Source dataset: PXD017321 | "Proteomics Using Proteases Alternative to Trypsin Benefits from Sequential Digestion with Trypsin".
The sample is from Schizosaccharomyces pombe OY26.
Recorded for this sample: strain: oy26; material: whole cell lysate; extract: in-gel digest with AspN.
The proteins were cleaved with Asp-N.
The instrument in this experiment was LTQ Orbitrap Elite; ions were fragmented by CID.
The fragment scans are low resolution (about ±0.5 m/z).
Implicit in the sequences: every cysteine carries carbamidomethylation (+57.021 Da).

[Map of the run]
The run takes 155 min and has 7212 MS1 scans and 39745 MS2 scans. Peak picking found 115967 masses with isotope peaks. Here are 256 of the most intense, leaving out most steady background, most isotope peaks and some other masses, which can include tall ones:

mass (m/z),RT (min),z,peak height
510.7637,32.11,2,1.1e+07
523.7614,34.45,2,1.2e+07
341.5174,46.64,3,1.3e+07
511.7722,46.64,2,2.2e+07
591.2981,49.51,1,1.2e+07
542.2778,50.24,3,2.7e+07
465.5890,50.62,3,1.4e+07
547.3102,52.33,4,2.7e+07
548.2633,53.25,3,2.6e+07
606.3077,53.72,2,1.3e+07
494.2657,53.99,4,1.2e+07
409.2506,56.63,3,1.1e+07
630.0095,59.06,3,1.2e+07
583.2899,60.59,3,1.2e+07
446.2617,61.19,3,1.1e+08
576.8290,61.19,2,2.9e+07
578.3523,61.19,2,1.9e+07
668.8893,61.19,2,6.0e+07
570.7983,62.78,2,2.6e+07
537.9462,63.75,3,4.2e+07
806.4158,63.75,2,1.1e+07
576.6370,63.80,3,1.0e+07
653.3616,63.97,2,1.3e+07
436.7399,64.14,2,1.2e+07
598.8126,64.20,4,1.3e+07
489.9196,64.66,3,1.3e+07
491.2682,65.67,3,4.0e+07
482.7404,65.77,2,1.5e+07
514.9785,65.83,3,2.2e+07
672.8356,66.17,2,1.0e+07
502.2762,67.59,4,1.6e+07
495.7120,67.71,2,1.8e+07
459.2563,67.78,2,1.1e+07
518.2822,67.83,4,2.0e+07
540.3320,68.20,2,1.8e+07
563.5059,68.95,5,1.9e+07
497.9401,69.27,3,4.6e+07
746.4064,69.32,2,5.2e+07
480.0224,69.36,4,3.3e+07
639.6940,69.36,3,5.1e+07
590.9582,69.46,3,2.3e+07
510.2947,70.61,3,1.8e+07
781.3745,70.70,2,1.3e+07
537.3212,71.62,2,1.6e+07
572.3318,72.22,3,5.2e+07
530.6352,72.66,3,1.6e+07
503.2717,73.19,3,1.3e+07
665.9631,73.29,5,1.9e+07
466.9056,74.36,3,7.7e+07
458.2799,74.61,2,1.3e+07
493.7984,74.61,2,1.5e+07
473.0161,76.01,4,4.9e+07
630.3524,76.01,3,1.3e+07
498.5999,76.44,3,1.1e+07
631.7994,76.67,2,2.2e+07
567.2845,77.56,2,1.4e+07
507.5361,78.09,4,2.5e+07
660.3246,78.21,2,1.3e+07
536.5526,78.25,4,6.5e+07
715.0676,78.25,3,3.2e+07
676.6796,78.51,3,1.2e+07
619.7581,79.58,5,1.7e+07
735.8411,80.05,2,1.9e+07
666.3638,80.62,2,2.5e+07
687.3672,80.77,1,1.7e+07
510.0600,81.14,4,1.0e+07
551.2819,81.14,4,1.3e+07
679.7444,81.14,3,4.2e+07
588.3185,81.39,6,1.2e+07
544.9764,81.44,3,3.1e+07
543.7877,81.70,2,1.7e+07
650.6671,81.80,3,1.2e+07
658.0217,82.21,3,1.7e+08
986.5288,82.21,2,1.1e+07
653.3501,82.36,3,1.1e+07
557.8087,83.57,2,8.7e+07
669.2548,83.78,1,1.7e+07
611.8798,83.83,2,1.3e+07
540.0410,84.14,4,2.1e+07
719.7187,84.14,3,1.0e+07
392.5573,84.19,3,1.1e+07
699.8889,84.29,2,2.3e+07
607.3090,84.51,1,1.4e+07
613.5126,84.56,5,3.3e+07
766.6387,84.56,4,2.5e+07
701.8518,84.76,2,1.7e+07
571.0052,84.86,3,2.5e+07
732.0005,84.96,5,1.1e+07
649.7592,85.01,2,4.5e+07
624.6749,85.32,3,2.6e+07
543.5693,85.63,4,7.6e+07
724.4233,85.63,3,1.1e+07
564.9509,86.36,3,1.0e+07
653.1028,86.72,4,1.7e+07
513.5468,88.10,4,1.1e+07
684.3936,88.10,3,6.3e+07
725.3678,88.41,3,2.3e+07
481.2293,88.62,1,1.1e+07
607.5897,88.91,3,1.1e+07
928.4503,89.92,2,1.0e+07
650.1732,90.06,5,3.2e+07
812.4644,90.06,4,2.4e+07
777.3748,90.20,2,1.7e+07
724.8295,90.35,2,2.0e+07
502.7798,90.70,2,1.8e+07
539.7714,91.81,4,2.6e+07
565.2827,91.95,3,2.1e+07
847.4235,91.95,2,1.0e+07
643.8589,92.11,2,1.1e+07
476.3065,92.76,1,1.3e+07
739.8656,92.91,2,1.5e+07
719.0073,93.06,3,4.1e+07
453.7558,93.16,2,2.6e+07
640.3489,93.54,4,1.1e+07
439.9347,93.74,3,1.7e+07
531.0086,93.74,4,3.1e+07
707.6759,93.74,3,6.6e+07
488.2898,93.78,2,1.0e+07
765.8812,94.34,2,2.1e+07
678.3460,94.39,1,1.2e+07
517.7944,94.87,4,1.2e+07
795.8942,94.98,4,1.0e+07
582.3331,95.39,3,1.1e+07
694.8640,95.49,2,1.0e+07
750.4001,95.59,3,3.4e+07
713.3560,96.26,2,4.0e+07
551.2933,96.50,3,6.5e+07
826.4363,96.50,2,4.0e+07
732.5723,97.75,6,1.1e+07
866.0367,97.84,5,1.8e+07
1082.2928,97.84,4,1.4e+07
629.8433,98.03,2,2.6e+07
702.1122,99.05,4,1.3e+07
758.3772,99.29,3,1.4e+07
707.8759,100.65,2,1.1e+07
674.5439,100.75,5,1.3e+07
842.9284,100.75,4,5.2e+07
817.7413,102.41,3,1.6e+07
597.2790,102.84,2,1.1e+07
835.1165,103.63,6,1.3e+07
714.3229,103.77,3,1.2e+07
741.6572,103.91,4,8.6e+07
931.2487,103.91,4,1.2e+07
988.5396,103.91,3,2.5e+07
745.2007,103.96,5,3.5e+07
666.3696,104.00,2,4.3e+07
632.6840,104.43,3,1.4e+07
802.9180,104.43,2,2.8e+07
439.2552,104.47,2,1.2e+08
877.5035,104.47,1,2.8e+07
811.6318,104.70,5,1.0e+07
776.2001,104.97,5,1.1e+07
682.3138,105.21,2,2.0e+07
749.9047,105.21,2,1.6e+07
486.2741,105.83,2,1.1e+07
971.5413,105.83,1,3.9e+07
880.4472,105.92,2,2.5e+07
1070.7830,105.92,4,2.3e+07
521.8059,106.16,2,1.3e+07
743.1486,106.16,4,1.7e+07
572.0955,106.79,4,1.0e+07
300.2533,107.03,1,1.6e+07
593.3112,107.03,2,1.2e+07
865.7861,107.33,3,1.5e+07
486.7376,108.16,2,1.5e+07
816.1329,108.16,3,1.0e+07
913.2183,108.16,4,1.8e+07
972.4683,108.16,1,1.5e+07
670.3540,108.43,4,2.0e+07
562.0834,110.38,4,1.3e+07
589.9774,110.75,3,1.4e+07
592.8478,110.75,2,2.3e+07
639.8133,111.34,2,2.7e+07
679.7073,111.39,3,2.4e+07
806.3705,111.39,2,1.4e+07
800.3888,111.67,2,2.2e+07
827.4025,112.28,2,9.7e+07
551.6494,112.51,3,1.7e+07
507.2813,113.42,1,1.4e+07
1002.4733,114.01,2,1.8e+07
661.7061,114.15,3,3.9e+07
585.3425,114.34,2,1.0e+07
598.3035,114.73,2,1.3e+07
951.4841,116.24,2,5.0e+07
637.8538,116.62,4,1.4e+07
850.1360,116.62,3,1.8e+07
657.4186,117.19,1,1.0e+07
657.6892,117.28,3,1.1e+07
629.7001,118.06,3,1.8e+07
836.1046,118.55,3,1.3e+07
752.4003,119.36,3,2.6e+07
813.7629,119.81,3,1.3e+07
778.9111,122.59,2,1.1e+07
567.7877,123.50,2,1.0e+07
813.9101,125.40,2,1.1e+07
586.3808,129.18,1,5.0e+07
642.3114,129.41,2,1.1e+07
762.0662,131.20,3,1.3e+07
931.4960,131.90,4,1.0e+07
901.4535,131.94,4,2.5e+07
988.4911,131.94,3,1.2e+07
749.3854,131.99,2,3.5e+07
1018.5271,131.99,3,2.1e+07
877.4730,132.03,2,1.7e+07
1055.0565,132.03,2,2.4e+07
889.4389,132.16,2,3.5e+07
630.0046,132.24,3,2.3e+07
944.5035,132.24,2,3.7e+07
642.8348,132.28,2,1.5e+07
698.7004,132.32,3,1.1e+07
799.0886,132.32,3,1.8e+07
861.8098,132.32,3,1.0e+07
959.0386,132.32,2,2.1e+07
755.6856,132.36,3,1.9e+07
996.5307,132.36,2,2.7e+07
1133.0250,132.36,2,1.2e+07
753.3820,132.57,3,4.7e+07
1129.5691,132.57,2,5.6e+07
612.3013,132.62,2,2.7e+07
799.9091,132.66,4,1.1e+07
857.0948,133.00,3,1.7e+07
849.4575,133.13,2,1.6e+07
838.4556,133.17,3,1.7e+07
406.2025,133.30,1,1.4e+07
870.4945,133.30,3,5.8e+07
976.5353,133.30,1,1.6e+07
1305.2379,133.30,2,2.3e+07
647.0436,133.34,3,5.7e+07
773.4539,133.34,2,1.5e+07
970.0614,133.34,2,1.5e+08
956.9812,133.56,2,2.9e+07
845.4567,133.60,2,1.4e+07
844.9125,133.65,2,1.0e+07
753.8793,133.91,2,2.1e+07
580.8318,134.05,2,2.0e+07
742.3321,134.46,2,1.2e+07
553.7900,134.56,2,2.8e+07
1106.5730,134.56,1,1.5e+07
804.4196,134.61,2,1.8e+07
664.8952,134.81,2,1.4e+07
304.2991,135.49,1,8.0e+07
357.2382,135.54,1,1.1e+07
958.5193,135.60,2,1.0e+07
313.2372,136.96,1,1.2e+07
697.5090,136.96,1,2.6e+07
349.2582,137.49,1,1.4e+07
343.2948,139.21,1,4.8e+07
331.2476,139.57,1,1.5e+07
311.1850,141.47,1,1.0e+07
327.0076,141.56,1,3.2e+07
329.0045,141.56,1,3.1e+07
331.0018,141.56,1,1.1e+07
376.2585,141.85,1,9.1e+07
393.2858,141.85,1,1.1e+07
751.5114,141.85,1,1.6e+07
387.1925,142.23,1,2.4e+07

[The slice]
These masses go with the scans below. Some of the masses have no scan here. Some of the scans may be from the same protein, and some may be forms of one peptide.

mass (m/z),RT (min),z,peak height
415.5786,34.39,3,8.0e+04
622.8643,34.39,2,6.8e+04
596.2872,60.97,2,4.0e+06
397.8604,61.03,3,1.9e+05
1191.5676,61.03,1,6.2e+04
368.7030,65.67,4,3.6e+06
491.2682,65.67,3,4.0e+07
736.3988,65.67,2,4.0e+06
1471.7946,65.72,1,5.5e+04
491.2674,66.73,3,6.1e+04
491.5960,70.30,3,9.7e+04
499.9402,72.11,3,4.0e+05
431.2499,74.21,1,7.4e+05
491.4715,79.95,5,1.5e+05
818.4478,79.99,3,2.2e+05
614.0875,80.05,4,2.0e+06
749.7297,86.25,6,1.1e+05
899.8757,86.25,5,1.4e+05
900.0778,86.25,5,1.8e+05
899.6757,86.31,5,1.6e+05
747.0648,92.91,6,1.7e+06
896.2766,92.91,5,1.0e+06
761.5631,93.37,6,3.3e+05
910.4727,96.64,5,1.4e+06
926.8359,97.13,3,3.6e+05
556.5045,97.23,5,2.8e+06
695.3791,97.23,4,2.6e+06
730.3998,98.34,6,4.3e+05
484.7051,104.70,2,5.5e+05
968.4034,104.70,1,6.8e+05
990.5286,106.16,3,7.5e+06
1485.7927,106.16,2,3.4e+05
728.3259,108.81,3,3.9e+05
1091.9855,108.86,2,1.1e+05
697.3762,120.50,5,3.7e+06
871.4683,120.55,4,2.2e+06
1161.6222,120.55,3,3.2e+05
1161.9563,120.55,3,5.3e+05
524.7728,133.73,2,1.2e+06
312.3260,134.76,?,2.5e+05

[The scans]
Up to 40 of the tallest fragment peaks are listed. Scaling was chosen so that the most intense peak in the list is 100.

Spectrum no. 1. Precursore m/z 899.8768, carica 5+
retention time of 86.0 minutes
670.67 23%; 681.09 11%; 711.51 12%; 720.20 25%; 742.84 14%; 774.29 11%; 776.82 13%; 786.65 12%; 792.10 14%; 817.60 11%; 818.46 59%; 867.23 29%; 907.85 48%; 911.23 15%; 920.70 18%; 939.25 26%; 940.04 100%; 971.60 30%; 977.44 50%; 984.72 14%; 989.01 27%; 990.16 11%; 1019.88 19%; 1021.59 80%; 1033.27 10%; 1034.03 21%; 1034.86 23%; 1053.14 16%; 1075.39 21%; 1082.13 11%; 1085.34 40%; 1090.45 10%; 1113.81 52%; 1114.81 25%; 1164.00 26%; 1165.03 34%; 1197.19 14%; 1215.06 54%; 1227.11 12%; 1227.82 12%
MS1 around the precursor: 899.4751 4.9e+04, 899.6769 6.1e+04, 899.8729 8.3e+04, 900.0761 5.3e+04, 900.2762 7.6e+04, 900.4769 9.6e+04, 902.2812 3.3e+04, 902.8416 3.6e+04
Assigned peaks:
670.67: b12++
720.20: b13++
792.10: b15++
920.70: b17++
971.60: y25+++
984.72: b9+
1085.34: y18++
1113.81: y19++
1164.00: y20++
1215.06: y21++
Call: DKVEKVVVSNKIVGSPCLLTTGQYGWSANMERIM[Oxidation]KAQALR at M+2
Reliability: tentative
Could also be: DKVEKVVVSNKIVGSPCLLTTGQYGWSANM[Oxidation]ERIMKAQALR at M+2 (speculative); DKVEKVVVSNKIVGSPCLLTTGQYGWSAN[Deamidated]M[Oxidation]ERIMKAQALR at M+1 (speculative)

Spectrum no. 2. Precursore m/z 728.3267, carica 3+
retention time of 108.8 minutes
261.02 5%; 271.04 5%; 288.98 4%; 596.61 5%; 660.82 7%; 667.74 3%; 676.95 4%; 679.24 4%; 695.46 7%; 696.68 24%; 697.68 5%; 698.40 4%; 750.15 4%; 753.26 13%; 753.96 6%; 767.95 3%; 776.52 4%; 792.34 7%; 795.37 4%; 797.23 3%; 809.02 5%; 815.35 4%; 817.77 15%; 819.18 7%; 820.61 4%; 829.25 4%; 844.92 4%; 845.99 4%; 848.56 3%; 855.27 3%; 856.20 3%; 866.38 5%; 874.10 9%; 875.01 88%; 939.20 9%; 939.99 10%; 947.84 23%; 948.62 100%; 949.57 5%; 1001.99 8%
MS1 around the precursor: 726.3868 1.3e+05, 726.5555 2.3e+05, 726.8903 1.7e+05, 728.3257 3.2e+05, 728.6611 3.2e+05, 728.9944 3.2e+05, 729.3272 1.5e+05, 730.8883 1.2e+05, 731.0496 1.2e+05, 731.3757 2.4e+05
Assigned peaks:
261.02: a2+
271.04: b2-H2O+
288.98: b2+
660.82: y10++
679.24: b5+
696.68: y11++
753.26: y12++
792.34: b6+
817.77: y13++
874.10: y14++
939.20: y15-H2O++
947.84: y15++
Call: [Delta:H(2)C(2)]-DM[Oxidation]FNEIAEDKENFKTFY
Reliability: good

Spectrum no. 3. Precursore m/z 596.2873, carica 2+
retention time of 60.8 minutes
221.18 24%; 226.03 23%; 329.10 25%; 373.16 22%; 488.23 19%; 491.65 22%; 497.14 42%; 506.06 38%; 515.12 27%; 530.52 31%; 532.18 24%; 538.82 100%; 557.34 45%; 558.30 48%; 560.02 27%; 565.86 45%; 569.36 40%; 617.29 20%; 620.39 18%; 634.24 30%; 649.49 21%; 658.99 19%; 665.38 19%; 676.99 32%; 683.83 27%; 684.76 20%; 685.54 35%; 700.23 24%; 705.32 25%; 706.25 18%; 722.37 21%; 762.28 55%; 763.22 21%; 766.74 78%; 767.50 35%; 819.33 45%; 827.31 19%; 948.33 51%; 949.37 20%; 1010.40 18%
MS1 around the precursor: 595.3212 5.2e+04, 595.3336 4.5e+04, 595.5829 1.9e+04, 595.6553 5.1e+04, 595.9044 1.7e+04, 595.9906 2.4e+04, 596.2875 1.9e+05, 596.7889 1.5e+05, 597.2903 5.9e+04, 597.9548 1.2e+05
Assigned peaks:
226.03: b2-H2O+
329.10: y2+
373.16: b3+
538.82: y8++
558.30: y4+
617.29: b5-NH3+
634.24: b5+
705.32: y5+
762.28: b6+
763.22: b6+ iso1
819.33: y6+
948.33: y7+
949.37: y7+ iso1
1010.40: b8+
Call: DKENFKTFY
Reliability: firm

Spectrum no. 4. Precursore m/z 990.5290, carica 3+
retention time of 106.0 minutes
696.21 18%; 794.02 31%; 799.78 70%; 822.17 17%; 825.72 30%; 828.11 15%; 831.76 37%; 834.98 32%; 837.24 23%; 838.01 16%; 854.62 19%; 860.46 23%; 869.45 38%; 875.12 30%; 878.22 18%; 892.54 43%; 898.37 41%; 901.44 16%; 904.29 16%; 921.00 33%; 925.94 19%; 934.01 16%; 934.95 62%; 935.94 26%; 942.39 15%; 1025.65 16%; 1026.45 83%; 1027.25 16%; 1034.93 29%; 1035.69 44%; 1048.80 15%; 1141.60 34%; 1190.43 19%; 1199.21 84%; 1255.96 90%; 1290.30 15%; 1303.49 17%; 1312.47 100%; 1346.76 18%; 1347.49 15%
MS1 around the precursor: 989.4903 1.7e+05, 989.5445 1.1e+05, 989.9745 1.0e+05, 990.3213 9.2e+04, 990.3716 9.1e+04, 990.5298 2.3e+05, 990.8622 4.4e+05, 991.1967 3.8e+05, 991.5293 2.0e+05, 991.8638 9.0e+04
Assigned peaks:
696.21: b7+ or b13++
799.78: b22+++
837.24: b23+++
875.12: b24+++
878.22: b16++
901.44: y8+
934.95: b17++
1034.93: b19++
1141.60: b21++
Call: DAANRPALAKLLRYNSLNSPDDLISLE
Reliability: tentative

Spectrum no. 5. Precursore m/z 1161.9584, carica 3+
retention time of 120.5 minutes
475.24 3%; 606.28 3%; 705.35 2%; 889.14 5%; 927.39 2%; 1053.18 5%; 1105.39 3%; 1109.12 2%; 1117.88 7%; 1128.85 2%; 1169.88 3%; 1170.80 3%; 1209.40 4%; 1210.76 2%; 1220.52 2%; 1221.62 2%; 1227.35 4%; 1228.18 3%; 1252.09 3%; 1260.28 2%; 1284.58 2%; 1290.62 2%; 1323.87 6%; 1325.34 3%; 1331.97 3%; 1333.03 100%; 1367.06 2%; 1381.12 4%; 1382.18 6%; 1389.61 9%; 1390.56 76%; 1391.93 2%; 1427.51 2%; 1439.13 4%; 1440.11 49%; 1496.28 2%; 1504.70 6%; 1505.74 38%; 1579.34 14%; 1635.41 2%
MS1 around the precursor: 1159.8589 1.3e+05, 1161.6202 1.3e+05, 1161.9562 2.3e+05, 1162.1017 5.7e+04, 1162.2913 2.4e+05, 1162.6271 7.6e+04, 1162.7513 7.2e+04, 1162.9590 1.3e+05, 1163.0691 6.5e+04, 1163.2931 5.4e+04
Assigned peaks:
606.28: b5+
705.35: b6+
1105.39: y19++
1169.88: y20++
1227.35: y21++
1389.61: y24++ or b24-H2O++
1439.13: y25++
Call: DVLFMVDPIDEYAVTQLKEFEGKKLVNITK at M+1
Reliability: tentative
Could also be: DVLFMVDPIDEYAVTQLKEFEGKKLVN[Deamidated]ITK (speculative)
The 1 Da shift has two readings: isotope or deamidation.

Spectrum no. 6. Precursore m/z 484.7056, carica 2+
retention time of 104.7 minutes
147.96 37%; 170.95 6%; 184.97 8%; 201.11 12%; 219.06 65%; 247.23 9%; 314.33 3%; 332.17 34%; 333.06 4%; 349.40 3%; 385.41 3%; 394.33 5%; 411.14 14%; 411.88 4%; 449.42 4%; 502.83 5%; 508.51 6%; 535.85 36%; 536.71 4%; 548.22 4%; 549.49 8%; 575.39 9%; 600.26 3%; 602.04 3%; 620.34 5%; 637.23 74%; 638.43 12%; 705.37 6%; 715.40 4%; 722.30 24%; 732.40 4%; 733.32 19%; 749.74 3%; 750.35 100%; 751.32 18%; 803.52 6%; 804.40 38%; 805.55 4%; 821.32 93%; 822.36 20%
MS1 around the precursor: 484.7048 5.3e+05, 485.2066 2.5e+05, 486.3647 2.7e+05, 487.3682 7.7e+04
Assigned peaks:
147.96: y1+
201.11: y2-H2O+
219.06: y2+ or a2+
247.23: b2+
332.17: y3+
575.39: y5+
620.34: b5-NH3+
637.23: b5+
638.43: b5+ iso1
705.37: y6-NH3+
722.30: y6+
732.40: b6-H2O+
733.32: b6-NH3+
750.35: b6+
751.32: b6+ iso1
821.32: b7+
822.36: b7+ iso1
Call: DMFNEIAE
Reliability: firm

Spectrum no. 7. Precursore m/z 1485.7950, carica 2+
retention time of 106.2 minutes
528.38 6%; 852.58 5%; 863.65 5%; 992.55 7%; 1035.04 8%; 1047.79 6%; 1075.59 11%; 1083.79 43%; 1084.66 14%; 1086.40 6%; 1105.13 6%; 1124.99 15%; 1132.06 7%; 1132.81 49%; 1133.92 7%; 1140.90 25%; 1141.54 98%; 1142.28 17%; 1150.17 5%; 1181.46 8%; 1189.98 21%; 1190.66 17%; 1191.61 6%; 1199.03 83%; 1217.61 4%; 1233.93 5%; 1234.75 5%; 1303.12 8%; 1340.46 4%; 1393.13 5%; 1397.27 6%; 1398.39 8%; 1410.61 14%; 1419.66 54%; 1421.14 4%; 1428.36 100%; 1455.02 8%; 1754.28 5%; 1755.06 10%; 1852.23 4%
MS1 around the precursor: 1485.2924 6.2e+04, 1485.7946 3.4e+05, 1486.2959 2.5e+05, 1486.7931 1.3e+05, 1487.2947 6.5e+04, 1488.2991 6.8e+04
Assigned peaks:
528.38: b5+
852.58: a9+
863.65: b9-NH3+
1035.04: b19++
1083.79: b20++
1141.54: b21++
1199.03: b22++
1217.61: b12-NH3+
1234.75: b12+
1755.06: b16+
Call: DAANRPALAKLLRYNSLNSPDDLISLE at M+1
Reliability: fair
Could also be: HNVRRVTIVGGRINKSAYPSYYTYR (speculative)
More than one sequence is compatible with the scan.

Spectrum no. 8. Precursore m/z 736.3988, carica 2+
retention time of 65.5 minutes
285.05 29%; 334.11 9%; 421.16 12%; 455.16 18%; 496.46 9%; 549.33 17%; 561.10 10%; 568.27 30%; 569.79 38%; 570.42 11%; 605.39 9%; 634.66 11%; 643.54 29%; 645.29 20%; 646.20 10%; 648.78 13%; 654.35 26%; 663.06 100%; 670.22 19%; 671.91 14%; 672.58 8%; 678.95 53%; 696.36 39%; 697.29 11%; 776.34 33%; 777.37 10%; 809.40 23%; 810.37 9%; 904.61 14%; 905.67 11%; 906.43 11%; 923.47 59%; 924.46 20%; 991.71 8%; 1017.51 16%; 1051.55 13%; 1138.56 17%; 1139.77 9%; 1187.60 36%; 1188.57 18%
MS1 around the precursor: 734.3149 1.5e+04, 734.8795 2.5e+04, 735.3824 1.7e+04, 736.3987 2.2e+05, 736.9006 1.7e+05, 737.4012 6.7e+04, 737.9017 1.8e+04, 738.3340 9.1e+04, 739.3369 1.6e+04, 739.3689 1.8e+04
Assigned peaks:
285.05: y2+
334.11: b3+
421.16: b4+
455.16: y4+
549.33: b5+
568.27: y5+
569.79: y10++
643.54: y11++
645.29: b6-H2O+
663.06: b12++ or b6+
678.95: y12++
696.36: y6+
697.29: y6+ iso1
776.34: b7+
777.37: b7+ iso1
809.40: y7+
810.37: y7+ iso1
923.47: y8+
924.46: y8+ iso1
1017.51: b9+
1051.55: y9+
1138.56: y10+
1187.60: b11+
1188.57: b11+ iso1
Call: DAFSKNLKLGIHE
Reliability: firm

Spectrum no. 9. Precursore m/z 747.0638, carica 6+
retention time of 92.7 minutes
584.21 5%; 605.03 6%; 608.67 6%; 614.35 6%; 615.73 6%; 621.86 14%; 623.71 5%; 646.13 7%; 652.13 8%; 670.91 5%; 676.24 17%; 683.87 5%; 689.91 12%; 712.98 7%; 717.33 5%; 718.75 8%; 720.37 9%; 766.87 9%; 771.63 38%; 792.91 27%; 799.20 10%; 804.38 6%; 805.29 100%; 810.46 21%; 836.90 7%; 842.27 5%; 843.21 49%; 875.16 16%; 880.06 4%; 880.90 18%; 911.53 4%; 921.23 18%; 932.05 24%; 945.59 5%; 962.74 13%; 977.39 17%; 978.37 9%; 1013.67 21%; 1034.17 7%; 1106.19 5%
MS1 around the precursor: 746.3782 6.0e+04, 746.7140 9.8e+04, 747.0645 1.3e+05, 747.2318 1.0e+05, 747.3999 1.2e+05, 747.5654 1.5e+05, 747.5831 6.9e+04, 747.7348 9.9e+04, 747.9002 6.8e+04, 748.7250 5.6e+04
Assigned peaks: no ion series assigned
Call: DKVEKVVVSNKIVGSPCLLTTGQYGWSANMERIMKAQALR
Reliability: tentative

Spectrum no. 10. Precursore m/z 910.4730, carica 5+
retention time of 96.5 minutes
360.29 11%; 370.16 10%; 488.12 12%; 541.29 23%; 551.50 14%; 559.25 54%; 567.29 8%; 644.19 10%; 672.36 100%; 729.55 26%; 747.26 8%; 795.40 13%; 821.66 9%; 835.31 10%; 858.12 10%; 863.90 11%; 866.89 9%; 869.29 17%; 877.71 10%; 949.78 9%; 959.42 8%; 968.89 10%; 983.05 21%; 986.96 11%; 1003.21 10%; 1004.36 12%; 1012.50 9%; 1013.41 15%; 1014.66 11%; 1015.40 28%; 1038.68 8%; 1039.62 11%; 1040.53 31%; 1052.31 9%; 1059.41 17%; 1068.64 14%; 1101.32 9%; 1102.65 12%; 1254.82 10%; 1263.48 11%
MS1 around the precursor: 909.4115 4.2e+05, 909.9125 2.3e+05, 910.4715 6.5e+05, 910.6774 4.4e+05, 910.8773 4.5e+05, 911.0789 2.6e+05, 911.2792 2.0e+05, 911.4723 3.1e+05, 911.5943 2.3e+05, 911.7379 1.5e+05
Assigned peaks:
567.29: y9-H2O++
747.26: y19+++
1012.50: y17++ or b16++
1038.68: y8+
1102.65: y28+++
1263.48: b21++ or y22++
Call: DYITKMPEHQKN[Deamidated]IYFITGESKQAVENSPFLEIFRAKKF
Reliability: speculative
Could also be: DYITKMPEHQKNIYFITGESKQAVENSPFLEIFRAKKF at M+1 (speculative); DYITKMPEHQ[Deamidated]KNIYFITGESKQAVENSPFLEIFRAKKF (speculative); DYITKMPEHQKNIYFITGESKQAVEN[Deamidated]SPFLEIFRAKKF (speculative)

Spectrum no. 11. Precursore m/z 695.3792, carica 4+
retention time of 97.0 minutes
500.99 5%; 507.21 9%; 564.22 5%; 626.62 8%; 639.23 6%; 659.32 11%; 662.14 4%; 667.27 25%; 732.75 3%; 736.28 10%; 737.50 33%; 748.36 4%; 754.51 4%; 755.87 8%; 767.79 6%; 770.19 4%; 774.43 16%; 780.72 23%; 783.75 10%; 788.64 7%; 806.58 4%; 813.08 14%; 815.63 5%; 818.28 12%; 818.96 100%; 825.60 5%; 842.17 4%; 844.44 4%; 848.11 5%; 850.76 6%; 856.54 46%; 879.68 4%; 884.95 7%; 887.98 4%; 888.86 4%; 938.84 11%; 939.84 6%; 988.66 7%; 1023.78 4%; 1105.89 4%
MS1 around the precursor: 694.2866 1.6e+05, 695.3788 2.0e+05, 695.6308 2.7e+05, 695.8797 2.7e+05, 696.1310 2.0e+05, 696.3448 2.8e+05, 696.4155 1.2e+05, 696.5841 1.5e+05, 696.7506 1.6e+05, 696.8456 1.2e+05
Assigned peaks:
659.32: y17+++
737.50: y19+++
774.43: y20-H2O+++ or y20-NH3+++
815.63: y7+
825.60: b14++
856.54: y22+++
887.98: y15++
938.84: y16++
1023.78: y18++
Call: DPIDEYAVTQLKEFEGKKLVNITK
Reliability: firm

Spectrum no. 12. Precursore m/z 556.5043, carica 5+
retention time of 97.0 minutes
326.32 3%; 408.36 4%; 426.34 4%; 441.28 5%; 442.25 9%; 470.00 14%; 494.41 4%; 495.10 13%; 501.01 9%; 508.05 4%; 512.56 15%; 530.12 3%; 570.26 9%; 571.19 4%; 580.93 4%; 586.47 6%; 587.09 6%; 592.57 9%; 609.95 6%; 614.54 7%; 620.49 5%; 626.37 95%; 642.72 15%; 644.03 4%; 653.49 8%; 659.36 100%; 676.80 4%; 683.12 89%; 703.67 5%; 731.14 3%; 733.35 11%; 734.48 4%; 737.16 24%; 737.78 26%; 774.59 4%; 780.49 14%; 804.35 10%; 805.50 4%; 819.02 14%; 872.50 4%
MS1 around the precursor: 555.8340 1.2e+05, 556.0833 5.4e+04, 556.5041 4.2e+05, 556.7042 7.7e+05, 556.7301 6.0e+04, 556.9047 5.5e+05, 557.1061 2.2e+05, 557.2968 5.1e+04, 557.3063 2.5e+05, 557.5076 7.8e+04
Assigned peaks:
326.32: b3+
408.36: y7++
441.28: b4+
501.01: y9++
570.26: b5+
571.19: b5+ iso1
592.57: y15+++
626.37: y16+++
659.36: y17+++
683.12: y18+++
703.67: y12++
733.35: b6+
734.48: b6+ iso1
737.16: y19+++
780.49: y20+++
804.35: b7+
805.50: b7+ iso1
Call: DPIDEYAVTQLKEFEGKKLVNITK
Reliability: good

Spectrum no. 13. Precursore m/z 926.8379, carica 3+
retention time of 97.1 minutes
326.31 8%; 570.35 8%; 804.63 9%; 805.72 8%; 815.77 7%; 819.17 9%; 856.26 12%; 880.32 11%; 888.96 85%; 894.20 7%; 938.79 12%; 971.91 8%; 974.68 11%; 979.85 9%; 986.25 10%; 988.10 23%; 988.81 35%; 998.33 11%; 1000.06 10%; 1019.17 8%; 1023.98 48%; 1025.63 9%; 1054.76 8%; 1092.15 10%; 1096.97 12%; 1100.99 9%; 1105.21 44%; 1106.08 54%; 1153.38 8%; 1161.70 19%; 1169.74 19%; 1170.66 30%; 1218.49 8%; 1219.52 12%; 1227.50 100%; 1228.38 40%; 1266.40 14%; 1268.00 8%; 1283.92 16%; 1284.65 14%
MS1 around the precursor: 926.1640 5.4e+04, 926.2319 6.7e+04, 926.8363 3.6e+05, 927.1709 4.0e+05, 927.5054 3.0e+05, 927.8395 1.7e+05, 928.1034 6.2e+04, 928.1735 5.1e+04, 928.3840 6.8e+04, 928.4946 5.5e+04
The same neutral mass as scan 11, at another charge and at about the same time. Shared peaks include that scan's y16++, y18++ and y22+++.
Assigned peaks:
326.31: b3+
570.35: b5+
856.26: y22+++
888.96: y23+++
938.79: y16++
988.10: y17++
1023.98: y18++
1105.21: y19++
1169.74: y20++
1227.50: y21++
1266.40: b22++
1283.92: y22++
Call: DPIDEYAVTQLKEFEGKKLVNITK
Reliability: good

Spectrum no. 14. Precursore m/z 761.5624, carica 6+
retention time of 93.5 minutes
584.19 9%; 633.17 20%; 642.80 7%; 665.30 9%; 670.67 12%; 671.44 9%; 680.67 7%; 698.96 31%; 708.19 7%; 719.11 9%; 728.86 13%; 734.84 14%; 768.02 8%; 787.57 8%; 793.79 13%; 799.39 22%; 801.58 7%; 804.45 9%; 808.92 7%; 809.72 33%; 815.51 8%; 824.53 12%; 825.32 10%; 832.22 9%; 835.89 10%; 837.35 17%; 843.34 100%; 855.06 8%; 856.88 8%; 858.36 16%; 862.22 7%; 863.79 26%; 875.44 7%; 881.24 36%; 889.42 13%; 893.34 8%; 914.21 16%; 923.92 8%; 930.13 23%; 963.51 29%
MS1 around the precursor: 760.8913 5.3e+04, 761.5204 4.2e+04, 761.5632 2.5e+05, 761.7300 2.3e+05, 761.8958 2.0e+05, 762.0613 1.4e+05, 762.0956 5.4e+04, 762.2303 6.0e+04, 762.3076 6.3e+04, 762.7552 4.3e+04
Assigned peaks:
889.42: b14++
Call: DYITKM[Oxidation]PEHQKNIYFITGESKQAVENSPFLEIFRAKKF at M+1
Reliability: tentative

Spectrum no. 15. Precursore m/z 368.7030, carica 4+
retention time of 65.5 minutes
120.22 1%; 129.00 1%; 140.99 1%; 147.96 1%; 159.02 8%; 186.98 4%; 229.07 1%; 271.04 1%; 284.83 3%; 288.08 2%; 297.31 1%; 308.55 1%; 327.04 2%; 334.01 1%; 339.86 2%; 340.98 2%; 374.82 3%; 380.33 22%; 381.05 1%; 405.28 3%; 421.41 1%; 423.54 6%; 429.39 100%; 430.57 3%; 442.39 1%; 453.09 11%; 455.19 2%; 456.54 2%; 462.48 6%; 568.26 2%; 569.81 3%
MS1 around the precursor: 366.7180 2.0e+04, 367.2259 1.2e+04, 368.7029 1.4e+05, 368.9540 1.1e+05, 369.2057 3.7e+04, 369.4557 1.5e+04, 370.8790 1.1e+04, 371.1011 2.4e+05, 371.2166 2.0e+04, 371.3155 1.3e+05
The same neutral mass as scan 8, in a different charge state and at about the same time. The peaks in common include scan 8's y4+, y5+ and y10++.
Assigned peaks:
159.02: a2+
186.98: b2+
380.33: y10+++ or b7-NH3++
405.28: y7++
429.39: y11+++
453.09: y12+++ or b8++
455.19: y4+
462.48: y8++
568.26: y5+
569.81: y10++
Call: DAFSKNLKLGIHE
Reliability: firm

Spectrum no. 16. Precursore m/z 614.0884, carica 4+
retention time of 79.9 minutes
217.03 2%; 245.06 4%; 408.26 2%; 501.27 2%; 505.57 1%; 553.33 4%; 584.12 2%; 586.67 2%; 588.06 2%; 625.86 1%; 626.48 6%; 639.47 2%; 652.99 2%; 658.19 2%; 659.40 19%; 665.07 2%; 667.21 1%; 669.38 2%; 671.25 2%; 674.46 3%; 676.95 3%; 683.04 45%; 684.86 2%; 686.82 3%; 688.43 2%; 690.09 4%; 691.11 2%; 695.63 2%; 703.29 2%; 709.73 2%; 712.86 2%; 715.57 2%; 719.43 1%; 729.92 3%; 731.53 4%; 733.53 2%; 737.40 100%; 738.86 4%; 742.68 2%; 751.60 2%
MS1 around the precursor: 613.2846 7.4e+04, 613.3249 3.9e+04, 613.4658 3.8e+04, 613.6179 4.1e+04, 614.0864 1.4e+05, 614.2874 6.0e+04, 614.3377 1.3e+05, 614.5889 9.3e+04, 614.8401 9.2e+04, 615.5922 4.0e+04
Compared with scan 12, the neutral mass is about 325.16 Da lighter. Shared peaks include that scan's y17+++, y18+++ and y19+++. Moved by the same mass: that scan's b5+ to 245.06 (b2+ here).
Assigned peaks:
217.03: a2+
245.06: b2+
659.40: y17+++
669.38: y6-H2O+
683.04: y18+++
737.40: y19+++
Call: DEYAVTQLKEFEGKKLVNITK
Reliability: good

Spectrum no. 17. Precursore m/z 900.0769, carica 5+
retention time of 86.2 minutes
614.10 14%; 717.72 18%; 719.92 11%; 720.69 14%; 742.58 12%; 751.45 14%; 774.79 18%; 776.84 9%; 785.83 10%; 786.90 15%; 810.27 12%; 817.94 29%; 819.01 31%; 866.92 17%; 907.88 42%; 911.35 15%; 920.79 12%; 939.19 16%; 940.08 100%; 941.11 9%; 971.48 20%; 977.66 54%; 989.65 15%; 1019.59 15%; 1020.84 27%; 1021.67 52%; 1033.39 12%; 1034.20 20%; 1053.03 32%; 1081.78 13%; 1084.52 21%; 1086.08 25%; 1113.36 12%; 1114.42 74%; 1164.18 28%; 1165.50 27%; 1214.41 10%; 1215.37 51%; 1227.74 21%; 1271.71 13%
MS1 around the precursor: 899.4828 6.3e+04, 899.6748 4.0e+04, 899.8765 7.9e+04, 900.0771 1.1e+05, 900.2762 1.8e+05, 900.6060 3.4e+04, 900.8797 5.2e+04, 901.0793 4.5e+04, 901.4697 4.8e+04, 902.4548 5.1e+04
Assigned peaks:
614.10: b11++
719.92: b13++
810.27: y21+++
817.94: y14++
920.79: b17++
971.48: y25+++
1164.18: y20++
Call: DKVEKVVVSNKIVGSPCLLTTGQYGWSANMERIM[Oxidation]KAQALR at M+3
Reliability: fair
Could also be: DKVEKVVVSNKIVGSPCLLTTGQYGWSANM[Oxidation]ERIMKAQALR at M+3 (speculative)
The doubt is over which residue is modified.

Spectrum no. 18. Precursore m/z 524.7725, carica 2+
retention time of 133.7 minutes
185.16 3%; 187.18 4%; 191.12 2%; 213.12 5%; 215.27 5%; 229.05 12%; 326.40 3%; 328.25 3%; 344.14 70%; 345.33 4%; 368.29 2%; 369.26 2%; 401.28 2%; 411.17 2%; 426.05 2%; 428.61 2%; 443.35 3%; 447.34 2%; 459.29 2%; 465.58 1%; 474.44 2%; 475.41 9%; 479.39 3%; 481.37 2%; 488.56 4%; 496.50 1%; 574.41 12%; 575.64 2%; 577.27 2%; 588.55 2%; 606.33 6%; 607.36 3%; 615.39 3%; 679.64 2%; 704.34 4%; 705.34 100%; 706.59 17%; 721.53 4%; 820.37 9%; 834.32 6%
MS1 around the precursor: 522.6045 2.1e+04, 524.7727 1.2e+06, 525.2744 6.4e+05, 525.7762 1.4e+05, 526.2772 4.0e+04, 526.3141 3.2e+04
Assigned peaks:
187.18: a2+
215.27: b2+
229.05: y2+
328.25: b3+
344.14: y3+
443.35: y4+
475.41: b4+
574.41: y5+
606.33: b5+
607.36: b5+ iso1
705.34: b6+
721.53: y6+
820.37: b7+
Call: DVLFMVDPI
Reliability: firm

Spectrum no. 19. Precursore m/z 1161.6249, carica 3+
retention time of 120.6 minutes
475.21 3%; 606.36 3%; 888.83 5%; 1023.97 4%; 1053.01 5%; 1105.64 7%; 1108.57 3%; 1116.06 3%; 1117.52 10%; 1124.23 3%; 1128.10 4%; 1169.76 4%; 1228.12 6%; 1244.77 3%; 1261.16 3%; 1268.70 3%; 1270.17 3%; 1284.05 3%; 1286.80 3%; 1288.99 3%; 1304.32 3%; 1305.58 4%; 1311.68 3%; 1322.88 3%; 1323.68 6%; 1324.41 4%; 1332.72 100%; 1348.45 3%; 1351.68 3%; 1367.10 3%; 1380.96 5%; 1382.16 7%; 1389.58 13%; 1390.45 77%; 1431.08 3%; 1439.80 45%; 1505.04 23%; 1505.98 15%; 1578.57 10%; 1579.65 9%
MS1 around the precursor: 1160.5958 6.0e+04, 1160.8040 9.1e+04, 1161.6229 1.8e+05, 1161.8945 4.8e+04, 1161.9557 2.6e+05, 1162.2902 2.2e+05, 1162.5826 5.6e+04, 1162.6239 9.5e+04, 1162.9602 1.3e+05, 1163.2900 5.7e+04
Assigned peaks:
606.36: b5+
1117.52: a10+ or y29-H2O+++
1169.76: y20++
1284.05: y22++
1332.72: y23++
1389.58: y24++ or b24-H2O++
1505.04: y26++ or b26++
1578.57: y27++
Call: DVLFMVDPIDEYAVTQLKEFEGKKLVNITK
Reliability: good

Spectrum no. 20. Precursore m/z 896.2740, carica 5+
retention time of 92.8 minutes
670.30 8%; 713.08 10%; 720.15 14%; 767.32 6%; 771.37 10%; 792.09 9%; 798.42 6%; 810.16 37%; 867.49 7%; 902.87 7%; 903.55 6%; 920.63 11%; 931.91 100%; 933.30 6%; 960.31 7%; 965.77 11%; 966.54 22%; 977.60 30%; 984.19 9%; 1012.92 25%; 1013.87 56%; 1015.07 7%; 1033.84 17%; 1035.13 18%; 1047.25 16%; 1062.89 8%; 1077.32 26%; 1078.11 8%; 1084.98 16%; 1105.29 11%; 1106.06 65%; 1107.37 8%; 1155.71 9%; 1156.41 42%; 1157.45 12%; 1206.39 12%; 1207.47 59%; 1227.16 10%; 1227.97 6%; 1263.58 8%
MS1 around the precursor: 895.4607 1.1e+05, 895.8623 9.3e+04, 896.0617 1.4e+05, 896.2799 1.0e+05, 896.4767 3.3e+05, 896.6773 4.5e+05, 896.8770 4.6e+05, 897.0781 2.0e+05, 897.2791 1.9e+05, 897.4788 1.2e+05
Assigned peaks:
670.30: b12++
720.15: b13++
771.37: y20+++
792.09: b15++
798.42: b7+
810.16: y14++
902.87: y15++
920.63: b17++
931.91: y16++
966.54: b9-H2O+
1013.87: y27+++
1033.84: b19++
1047.25: y28+++
1077.32: y18++
1156.41: y20++
1227.16: b23++
1263.58: y22++
Call: DKVEKVVVSNKIVGSPCLLTTGQYGWSANMERIMKAQALR
Reliability: good

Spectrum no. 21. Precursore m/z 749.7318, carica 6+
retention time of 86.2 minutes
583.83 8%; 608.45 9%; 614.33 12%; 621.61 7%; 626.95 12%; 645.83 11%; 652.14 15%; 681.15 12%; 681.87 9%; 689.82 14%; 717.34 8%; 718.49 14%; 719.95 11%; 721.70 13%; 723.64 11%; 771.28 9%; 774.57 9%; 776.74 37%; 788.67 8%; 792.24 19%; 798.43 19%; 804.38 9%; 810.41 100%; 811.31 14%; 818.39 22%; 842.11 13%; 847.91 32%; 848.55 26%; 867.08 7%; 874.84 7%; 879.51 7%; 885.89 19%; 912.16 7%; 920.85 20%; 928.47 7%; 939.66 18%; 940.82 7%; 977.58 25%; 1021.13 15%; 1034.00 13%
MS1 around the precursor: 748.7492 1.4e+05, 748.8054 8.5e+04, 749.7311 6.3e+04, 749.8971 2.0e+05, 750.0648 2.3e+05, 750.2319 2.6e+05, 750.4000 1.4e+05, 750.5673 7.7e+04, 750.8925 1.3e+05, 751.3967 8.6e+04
Assigned peaks:
719.95: b13++
774.57: y13++
776.74: y20+++
792.24: b15++
798.43: b7+
810.41: y21+++
847.91: y22+++
879.51: b8-H2O+
928.47: y8-H2O+
939.66: y16++
1021.13: y17++
Call: DKVEKVVVSNKIVGSPCLLTTGQYGWSANMERIM[Oxidation]KAQALR
Reliability: tentative
Could also be: DKVEKVVVSNKIVGSPCLLTTGQYGWSANM[Oxidation]ERIMKAQALR (tentative)
The doubt is over which residue is modified.

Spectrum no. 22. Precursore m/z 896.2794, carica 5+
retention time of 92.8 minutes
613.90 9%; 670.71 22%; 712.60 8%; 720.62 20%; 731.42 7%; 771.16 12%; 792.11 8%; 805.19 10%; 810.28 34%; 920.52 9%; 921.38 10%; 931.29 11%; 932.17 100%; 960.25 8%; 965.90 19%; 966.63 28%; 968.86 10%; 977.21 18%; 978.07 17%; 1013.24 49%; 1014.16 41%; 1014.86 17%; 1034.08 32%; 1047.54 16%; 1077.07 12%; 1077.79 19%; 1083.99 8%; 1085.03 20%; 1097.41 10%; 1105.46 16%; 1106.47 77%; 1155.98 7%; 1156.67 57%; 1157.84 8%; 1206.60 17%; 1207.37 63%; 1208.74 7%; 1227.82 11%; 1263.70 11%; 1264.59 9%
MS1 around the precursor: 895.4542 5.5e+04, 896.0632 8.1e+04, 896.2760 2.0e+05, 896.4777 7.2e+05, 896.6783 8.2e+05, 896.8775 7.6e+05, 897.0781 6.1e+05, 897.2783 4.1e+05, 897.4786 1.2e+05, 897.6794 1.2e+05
Same precursor as scan 20 and at about the same time. Recurring here: that scan's b12++, b15++, b17++, b19++, y14++, y18++, y20++ and y20+++.
Assigned peaks:
613.90: b11++
670.71: b12++
771.16: y20+++
792.11: b15++
810.28: y14++
920.52: b17++
966.63: b9-H2O+
1013.24: y17++
1034.08: b19++
1077.07: y18++
1083.99: b20++
1155.98: y20++
1206.60: y21++
1208.74: b11-H2O+
Call: DKVEKVVVSNKIVGSPCLLTTGQYGWSANMERIMKAQALR
Reliability: good

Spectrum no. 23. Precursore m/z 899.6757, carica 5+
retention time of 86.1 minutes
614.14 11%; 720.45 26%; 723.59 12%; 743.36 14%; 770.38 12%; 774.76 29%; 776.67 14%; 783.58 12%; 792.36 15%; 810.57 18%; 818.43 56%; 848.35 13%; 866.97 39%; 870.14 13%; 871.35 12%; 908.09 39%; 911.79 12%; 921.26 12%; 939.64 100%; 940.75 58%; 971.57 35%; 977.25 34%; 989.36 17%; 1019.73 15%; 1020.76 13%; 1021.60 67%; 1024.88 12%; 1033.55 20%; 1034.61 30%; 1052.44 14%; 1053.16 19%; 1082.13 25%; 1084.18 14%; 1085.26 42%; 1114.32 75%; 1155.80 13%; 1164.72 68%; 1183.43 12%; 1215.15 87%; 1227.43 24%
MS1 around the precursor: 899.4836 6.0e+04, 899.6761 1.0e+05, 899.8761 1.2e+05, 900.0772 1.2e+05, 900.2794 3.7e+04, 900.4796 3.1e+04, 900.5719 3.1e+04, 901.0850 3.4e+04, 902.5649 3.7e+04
Assigned peaks:
614.14: b11++
810.57: y21+++
818.43: y14++ or b23+++
848.35: y22+++
971.57: y25+++
977.25: b18++
1019.73: y27+++
1021.60: y17++
1033.55: b19++
1084.18: b20++
1114.32: y19++
1164.72: y20++
1215.15: y21++
1227.43: b23++
Call: DKVEKVVVSNKIVGSPCLLTTGQYGWSAN[Deamidated]M[Oxidation]ERIMKAQALR
Reliability: speculative
Could also be: DKVEKVVVSNKIVGSPCLLTTGQYGWSANMERIM[Oxidation]KAQ[Deamidated]ALR (speculative); DKVEKVVVSNKIVGSPCLLTTGQYGWSANM[Oxidation]ERIMKAQALR at M+1 (speculative); DKVEKVVVSNKIVGSPCLLTTGQYGWSANM[Oxidation]ER[Deamidated]IMKAQALR (speculative)

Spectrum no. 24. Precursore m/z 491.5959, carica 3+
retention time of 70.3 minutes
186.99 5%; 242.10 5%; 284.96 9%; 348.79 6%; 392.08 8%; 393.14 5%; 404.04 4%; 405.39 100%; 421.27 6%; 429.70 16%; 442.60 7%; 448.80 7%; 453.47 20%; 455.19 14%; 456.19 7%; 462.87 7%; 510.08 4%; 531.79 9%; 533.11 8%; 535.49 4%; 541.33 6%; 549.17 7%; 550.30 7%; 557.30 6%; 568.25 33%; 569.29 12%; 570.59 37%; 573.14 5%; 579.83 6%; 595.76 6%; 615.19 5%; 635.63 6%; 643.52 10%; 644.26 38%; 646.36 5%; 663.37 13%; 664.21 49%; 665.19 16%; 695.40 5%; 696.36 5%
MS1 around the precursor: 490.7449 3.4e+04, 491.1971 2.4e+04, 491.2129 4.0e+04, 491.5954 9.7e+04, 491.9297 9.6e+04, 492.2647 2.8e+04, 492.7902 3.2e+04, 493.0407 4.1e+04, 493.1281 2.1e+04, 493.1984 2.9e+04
Relative to scan 8, the neutral mass is about 0.98 Da heavier. The peaks in common include that scan's b5+, y4+ and y5+.
Assigned peaks:
186.99: b2+
284.96: y2+ or y5++
348.79: y6++
405.39: y7++
429.70: y11+++
453.47: b8++ or y12+++
455.19: y4+
462.87: y8++
549.17: b5+
550.30: y5-H2O+
568.25: y5+
569.29: y5+ iso1
570.59: y10++
644.26: y11++
663.37: b12++
664.21: b6+
665.19: b6+ iso1
Call: DAFSKN[Deamidated]LKLGIHE
Reliability: firm

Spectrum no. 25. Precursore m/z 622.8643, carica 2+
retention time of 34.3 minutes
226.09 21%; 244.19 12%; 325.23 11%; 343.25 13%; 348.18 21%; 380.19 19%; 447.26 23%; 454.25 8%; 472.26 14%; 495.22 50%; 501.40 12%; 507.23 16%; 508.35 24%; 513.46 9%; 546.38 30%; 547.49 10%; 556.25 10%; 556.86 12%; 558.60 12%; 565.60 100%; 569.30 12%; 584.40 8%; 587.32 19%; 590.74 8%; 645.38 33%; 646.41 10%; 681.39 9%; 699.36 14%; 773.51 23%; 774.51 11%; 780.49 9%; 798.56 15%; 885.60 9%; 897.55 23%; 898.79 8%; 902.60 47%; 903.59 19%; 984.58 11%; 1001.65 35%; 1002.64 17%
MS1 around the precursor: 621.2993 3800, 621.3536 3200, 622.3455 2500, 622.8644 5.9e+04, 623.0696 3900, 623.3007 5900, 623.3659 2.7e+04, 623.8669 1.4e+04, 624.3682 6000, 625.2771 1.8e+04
Assigned peaks:
226.09: b2-H2O+
244.19: b2+
325.23: b3-H2O+
343.25: b3+
348.18: y3+
447.26: y4+
454.25: b4-H2O+
472.26: b4+
501.40: y9++
546.38: y5+
547.49: y5+ iso1
565.60: y10++
645.38: y6+
646.41: y6+ iso1
681.39: b6-H2O+
699.36: b6+
773.51: y7+
774.51: y7+ iso1
780.49: b7-H2O+
798.56: b7+
897.55: b8+
902.60: y8+
903.59: y8+ iso1
984.58: b9+
1001.65: y9+
1002.64: y9+ iso1
Call: DKVEKVVVSNK
Reliability: firm

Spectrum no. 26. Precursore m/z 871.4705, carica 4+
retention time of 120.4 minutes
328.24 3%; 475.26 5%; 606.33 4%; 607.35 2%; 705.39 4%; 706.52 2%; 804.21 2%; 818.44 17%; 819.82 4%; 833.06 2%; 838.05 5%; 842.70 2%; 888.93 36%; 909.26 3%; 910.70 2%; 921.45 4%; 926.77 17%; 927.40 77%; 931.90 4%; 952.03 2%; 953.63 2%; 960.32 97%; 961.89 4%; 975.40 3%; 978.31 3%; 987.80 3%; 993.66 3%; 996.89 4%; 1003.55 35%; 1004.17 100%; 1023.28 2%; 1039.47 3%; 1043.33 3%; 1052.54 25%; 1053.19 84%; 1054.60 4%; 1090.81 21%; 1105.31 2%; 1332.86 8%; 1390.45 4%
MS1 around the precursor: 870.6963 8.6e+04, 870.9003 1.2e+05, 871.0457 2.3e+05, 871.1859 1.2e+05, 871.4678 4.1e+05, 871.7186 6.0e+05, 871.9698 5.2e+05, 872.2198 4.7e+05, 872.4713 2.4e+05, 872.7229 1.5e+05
Relative to scan 18, this peptide measures about 2434.32 Da heavier. Recurring here: that scan's b3+, b5+ and b6+.
Assigned peaks:
328.24: b3+
606.33: b5+
705.39: b6+
706.52: b6+ iso1
818.44: y21+++
888.93: y23+++
960.32: y25+++
1003.55: y26+++ or b26+++
1039.47: b18++
1052.54: y27+++
1105.31: y19++
Call: DVLFMVDPIDEYAVTQLKEFEGKKLVNITK
Reliability: good

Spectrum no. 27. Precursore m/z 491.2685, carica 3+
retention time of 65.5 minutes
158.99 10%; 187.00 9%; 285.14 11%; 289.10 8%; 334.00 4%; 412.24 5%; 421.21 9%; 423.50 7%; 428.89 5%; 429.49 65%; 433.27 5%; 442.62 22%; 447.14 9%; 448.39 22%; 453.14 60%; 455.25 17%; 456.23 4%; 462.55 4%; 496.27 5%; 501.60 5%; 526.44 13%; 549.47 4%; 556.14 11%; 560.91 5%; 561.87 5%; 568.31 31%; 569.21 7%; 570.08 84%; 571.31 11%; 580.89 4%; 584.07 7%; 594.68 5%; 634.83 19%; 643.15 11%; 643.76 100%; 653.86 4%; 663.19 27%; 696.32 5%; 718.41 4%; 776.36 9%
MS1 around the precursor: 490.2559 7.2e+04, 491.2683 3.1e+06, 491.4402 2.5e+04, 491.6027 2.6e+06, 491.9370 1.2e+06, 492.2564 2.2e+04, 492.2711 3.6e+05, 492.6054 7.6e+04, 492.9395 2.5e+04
Same neutral mass as scan 8, at another charge and at about the same time. Shared peaks include that scan's b4+, b7+, y2+, y4+, y5+, y6+, y10++ and y11++.
Assigned peaks:
158.99: a2+
187.00: b2+
285.14: y2+
421.21: b4+
429.49: y11+++
442.62: b12+++
453.14: y12+++ or b8++
455.25: y4+
456.23: y4+ iso1
462.55: y8++
526.44: y9++
560.91: y10-H2O++
568.31: y5+
569.21: y5+ iso1
570.08: y10++
634.83: y11-NH3++ or y11-H2O++
643.76: y11++
653.86: b12-H2O++
663.19: b12++ or b6+
696.32: y6+
776.36: b7+
Call: DAFSKNLKLGIHE
Reliability: firm

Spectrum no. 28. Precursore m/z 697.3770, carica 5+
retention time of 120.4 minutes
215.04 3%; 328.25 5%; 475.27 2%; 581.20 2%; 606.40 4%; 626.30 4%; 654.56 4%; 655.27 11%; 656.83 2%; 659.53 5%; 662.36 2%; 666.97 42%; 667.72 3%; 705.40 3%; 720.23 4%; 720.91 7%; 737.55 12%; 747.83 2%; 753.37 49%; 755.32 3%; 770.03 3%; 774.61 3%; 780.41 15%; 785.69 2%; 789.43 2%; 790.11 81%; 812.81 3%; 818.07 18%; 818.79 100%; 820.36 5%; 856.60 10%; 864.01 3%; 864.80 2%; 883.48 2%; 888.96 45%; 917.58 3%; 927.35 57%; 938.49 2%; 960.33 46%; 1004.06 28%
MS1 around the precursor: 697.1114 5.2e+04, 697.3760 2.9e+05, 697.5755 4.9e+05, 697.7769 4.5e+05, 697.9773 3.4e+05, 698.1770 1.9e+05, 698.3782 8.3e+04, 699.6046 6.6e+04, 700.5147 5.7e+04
Same neutral mass as scan 26, at another charge and at about the same time. Recurring here: scan 26's b3+, b5+, b6+, y21+++, y23+++ and y25+++.
Assigned peaks:
215.04: b2+
328.25: b3+
606.40: b5+
705.40: b6+
737.55: y19+++
780.41: y20+++
818.79: y21+++
820.36: b7+
856.60: y22+++
888.96: y23+++
917.58: b8+
938.49: y16++
960.33: y25+++
Call: DVLFMVDPIDEYAVTQLKEFEGKKLVNITK
Reliability: good

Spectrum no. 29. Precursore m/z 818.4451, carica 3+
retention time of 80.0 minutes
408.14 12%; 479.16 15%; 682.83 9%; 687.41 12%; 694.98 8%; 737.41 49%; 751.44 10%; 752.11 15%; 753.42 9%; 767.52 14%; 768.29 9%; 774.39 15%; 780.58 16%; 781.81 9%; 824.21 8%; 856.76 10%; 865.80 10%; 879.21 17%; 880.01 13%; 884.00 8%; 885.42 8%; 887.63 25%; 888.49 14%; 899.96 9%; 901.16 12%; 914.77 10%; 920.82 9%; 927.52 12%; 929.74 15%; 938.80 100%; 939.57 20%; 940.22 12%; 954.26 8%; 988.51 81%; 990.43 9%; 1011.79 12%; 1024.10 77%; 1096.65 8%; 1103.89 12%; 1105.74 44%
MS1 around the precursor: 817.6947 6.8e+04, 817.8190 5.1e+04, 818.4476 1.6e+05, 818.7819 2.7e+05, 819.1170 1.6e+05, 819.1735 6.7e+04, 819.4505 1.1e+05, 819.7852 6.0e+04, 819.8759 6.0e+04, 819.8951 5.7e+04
Relative to scan 12, this peptide measures about 325.17 Da lighter. Recurring here: that scan's y18+++ and y19+++. Shifted by that mass: that scan's b6+ to 408.14 (b3+ here), b7+ to 479.16 (b4+ here).
Assigned peaks:
408.14: b3+
479.16: b4+
682.83: y18+++
687.41: y6+
737.41: y19+++
767.52: y13++
824.21: y14++
884.00: b15++
938.80: y16++
988.51: y17++
990.43: b17++
1024.10: y18++
1103.89: b19++
Call: DEYAVTQLKEFEGKKLVNITK
Reliability: firm

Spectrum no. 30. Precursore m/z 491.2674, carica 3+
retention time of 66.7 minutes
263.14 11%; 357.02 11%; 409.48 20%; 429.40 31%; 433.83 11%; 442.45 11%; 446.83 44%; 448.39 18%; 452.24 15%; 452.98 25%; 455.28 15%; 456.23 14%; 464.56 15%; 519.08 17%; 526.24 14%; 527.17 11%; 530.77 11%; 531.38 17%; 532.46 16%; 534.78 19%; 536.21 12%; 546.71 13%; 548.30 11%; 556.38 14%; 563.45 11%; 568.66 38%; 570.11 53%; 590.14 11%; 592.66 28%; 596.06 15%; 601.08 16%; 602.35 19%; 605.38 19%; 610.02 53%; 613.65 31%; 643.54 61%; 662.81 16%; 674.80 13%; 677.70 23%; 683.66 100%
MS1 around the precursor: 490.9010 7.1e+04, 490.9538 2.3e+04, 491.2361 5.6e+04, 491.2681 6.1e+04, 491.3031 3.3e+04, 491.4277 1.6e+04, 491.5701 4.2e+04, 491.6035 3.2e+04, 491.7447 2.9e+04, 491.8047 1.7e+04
The same neutral mass as scan 15, in a different charge state. Recurring here: scan 15's y4+, y10++ and y11+++.
Assigned peaks:
429.40: y11+++
452.98: b8++ or y12+++
455.28: y4+
526.24: y9++
570.11: y10++
643.54: y11++
662.81: b12++
Call: DAFSKNLKLGIHE
Reliability: good
Could also be: AFSKNLKLGIHED (speculative)
More than one sequence is compatible with the scan.

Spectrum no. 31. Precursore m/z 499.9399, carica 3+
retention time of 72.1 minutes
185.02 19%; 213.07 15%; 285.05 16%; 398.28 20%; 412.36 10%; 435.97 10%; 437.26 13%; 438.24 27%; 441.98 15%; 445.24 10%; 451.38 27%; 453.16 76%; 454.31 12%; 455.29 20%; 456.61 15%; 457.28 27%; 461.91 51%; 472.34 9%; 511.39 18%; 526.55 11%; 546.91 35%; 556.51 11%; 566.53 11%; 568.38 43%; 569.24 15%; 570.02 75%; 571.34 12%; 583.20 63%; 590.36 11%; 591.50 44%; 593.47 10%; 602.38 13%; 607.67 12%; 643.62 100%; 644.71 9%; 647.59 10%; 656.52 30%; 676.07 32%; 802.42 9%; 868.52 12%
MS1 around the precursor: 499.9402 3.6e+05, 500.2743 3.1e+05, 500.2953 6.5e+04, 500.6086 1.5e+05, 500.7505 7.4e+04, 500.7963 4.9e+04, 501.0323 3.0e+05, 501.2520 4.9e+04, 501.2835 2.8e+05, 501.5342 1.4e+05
Against scan 27, the neutral mass is about 26.01 Da heavier. The peaks in common include scan 27's y4+, y5+, y9++, y10++ and y11++. Shifted by that mass: scan 27's b2+ to 213.07, b7+ to 802.42.
Assigned peaks:
213.07: b2+
285.05: y2+ or y5++
398.28: y3+
437.26: y4-H2O+
453.16: y12+++
455.29: y4+
526.55: y9++
568.38: y5+
569.24: y5+ iso1
570.02: y10++
607.67: b11++
643.62: y11++
676.07: b12++
802.42: b7+
Call: [Delta:H(2)C(2)]-DAFSKNLKLGIHE
Reliability: fair

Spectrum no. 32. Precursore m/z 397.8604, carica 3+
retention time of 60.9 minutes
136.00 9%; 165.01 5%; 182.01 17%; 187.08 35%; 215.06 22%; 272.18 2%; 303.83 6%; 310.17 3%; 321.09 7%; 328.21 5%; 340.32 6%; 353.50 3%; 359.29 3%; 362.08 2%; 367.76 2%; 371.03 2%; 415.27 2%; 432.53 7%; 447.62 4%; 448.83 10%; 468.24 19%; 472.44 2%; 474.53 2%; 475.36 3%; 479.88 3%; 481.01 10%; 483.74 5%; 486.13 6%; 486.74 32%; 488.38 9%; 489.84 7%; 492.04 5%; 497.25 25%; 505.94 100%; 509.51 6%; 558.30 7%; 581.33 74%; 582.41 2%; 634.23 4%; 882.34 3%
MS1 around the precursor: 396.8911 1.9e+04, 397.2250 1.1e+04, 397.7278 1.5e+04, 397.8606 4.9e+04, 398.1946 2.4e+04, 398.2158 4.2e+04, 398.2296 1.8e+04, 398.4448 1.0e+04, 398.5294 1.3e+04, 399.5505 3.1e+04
Assigned peaks:
136.00: immonium Y
182.01: y1+
187.08: b3++
505.94: b8++
558.30: y4+
634.23: b5+
Call: DKENFKTFY
Reliability: firm

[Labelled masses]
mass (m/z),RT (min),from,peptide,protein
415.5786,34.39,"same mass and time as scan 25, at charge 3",DKVEKVVVSNK,swo1
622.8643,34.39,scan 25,DKVEKVVVSNK,swo1
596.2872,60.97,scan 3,DKENFKTFY,swo1
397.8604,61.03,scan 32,DKENFKTFY,swo1
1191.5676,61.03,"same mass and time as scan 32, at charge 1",DKENFKTFY,swo1
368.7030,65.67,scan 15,DAFSKNLKLGIHE,swo1
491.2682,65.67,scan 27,DAFSKNLKLGIHE,swo1
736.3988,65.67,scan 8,DAFSKNLKLGIHE,swo1
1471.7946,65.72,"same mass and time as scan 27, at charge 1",DAFSKNLKLGIHE,swo1
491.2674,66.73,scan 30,DAFSKNLKLGIHE,swo1
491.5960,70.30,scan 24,DAFSKN[Deamidated]LKLGIHE,swo1
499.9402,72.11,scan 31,[Delta:H(2)C(2)]-DAFSKNLKLGIHE (uncertain),"swo1, if the peptide is right"
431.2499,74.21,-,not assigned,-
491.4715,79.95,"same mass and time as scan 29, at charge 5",DEYAVTQLKEFEGKKLVNITK,swo1
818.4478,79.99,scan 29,DEYAVTQLKEFEGKKLVNITK,swo1
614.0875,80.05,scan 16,DEYAVTQLKEFEGKKLVNITK,swo1
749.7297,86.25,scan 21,DKVEKVVVSNKIVGSPCLLTTGQYGWSANMERIM[Oxidation]KAQALR (site uncertain),swo1
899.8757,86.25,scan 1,DKVEKVVVSNKIVGSPCLLTTGQYGWSANMERIM[Oxidation]KAQALR at M+2 (modification uncertain),swo1
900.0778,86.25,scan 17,DKVEKVVVSNKIVGSPCLLTTGQYGWSANMERIM[Oxidation]KAQALR at M+3 (site uncertain),swo1
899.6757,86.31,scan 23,DKVEKVVVSNKIVGSPCLLTTGQYGWSAN[Deamidated]M[Oxidation]ERIMKAQALR (only a guess),"swo1, if the peptide is right"
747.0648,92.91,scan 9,DKVEKVVVSNKIVGSPCLLTTGQYGWSANMERIMKAQALR (uncertain),"swo1, if the peptide is right"
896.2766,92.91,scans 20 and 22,DKVEKVVVSNKIVGSPCLLTTGQYGWSANMERIMKAQALR,swo1
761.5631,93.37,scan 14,DYITKM[Oxidation]PEHQKNIYFITGESKQAVENSPFLEIFRAKKF at M+1 (uncertain),"swo1, if the peptide is right"
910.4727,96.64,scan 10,DYITKMPEHQKN[Deamidated]IYFITGESKQAVENSPFLEIFRAKKF (only a guess),"swo1, if the peptide is right"
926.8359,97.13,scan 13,DPIDEYAVTQLKEFEGKKLVNITK,swo1
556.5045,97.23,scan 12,DPIDEYAVTQLKEFEGKKLVNITK,swo1
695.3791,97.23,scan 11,DPIDEYAVTQLKEFEGKKLVNITK,swo1
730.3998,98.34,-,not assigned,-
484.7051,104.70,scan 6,DMFNEIAE,swo1
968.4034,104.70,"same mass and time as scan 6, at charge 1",DMFNEIAE,swo1
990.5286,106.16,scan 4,DAANRPALAKLLRYNSLNSPDDLISLE (uncertain),"swo1, if the peptide is right"
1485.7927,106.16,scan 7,DAANRPALAKLLRYNSLNSPDDLISLE at M+1 (uncertain),"swo1, if the peptide is right"
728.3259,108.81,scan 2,[Delta:H(2)C(2)]-DM[Oxidation]FNEIAEDKENFKTFY,swo1
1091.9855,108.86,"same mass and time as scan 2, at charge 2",[Delta:H(2)C(2)]-DM[Oxidation]FNEIAEDKENFKTFY,swo1
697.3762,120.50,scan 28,DVLFMVDPIDEYAVTQLKEFEGKKLVNITK,swo1
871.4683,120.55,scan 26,DVLFMVDPIDEYAVTQLKEFEGKKLVNITK,swo1
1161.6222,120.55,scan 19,DVLFMVDPIDEYAVTQLKEFEGKKLVNITK,swo1
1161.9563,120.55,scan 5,DVLFMVDPIDEYAVTQLKEFEGKKLVNITK at M+1 (uncertain),swo1
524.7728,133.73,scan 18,DVLFMVDPI,swo1
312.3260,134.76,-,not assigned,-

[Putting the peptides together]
- Scans 1, 2, 3, 5, 6, 8, 11, 12, 13, 15, 16, 17, 18, 19, 20, 21, 22, 24, 25, 26, 27, 28, 29, 30 and 32: 10 peptides of Heat shock protein 90 homolog (swo1, P41887). These scans cover residues 397-426, 492-521 and 556-595 of its 704 residues. Scans 4, 7, 9, 10, 14, 23 and 31 may belong here too.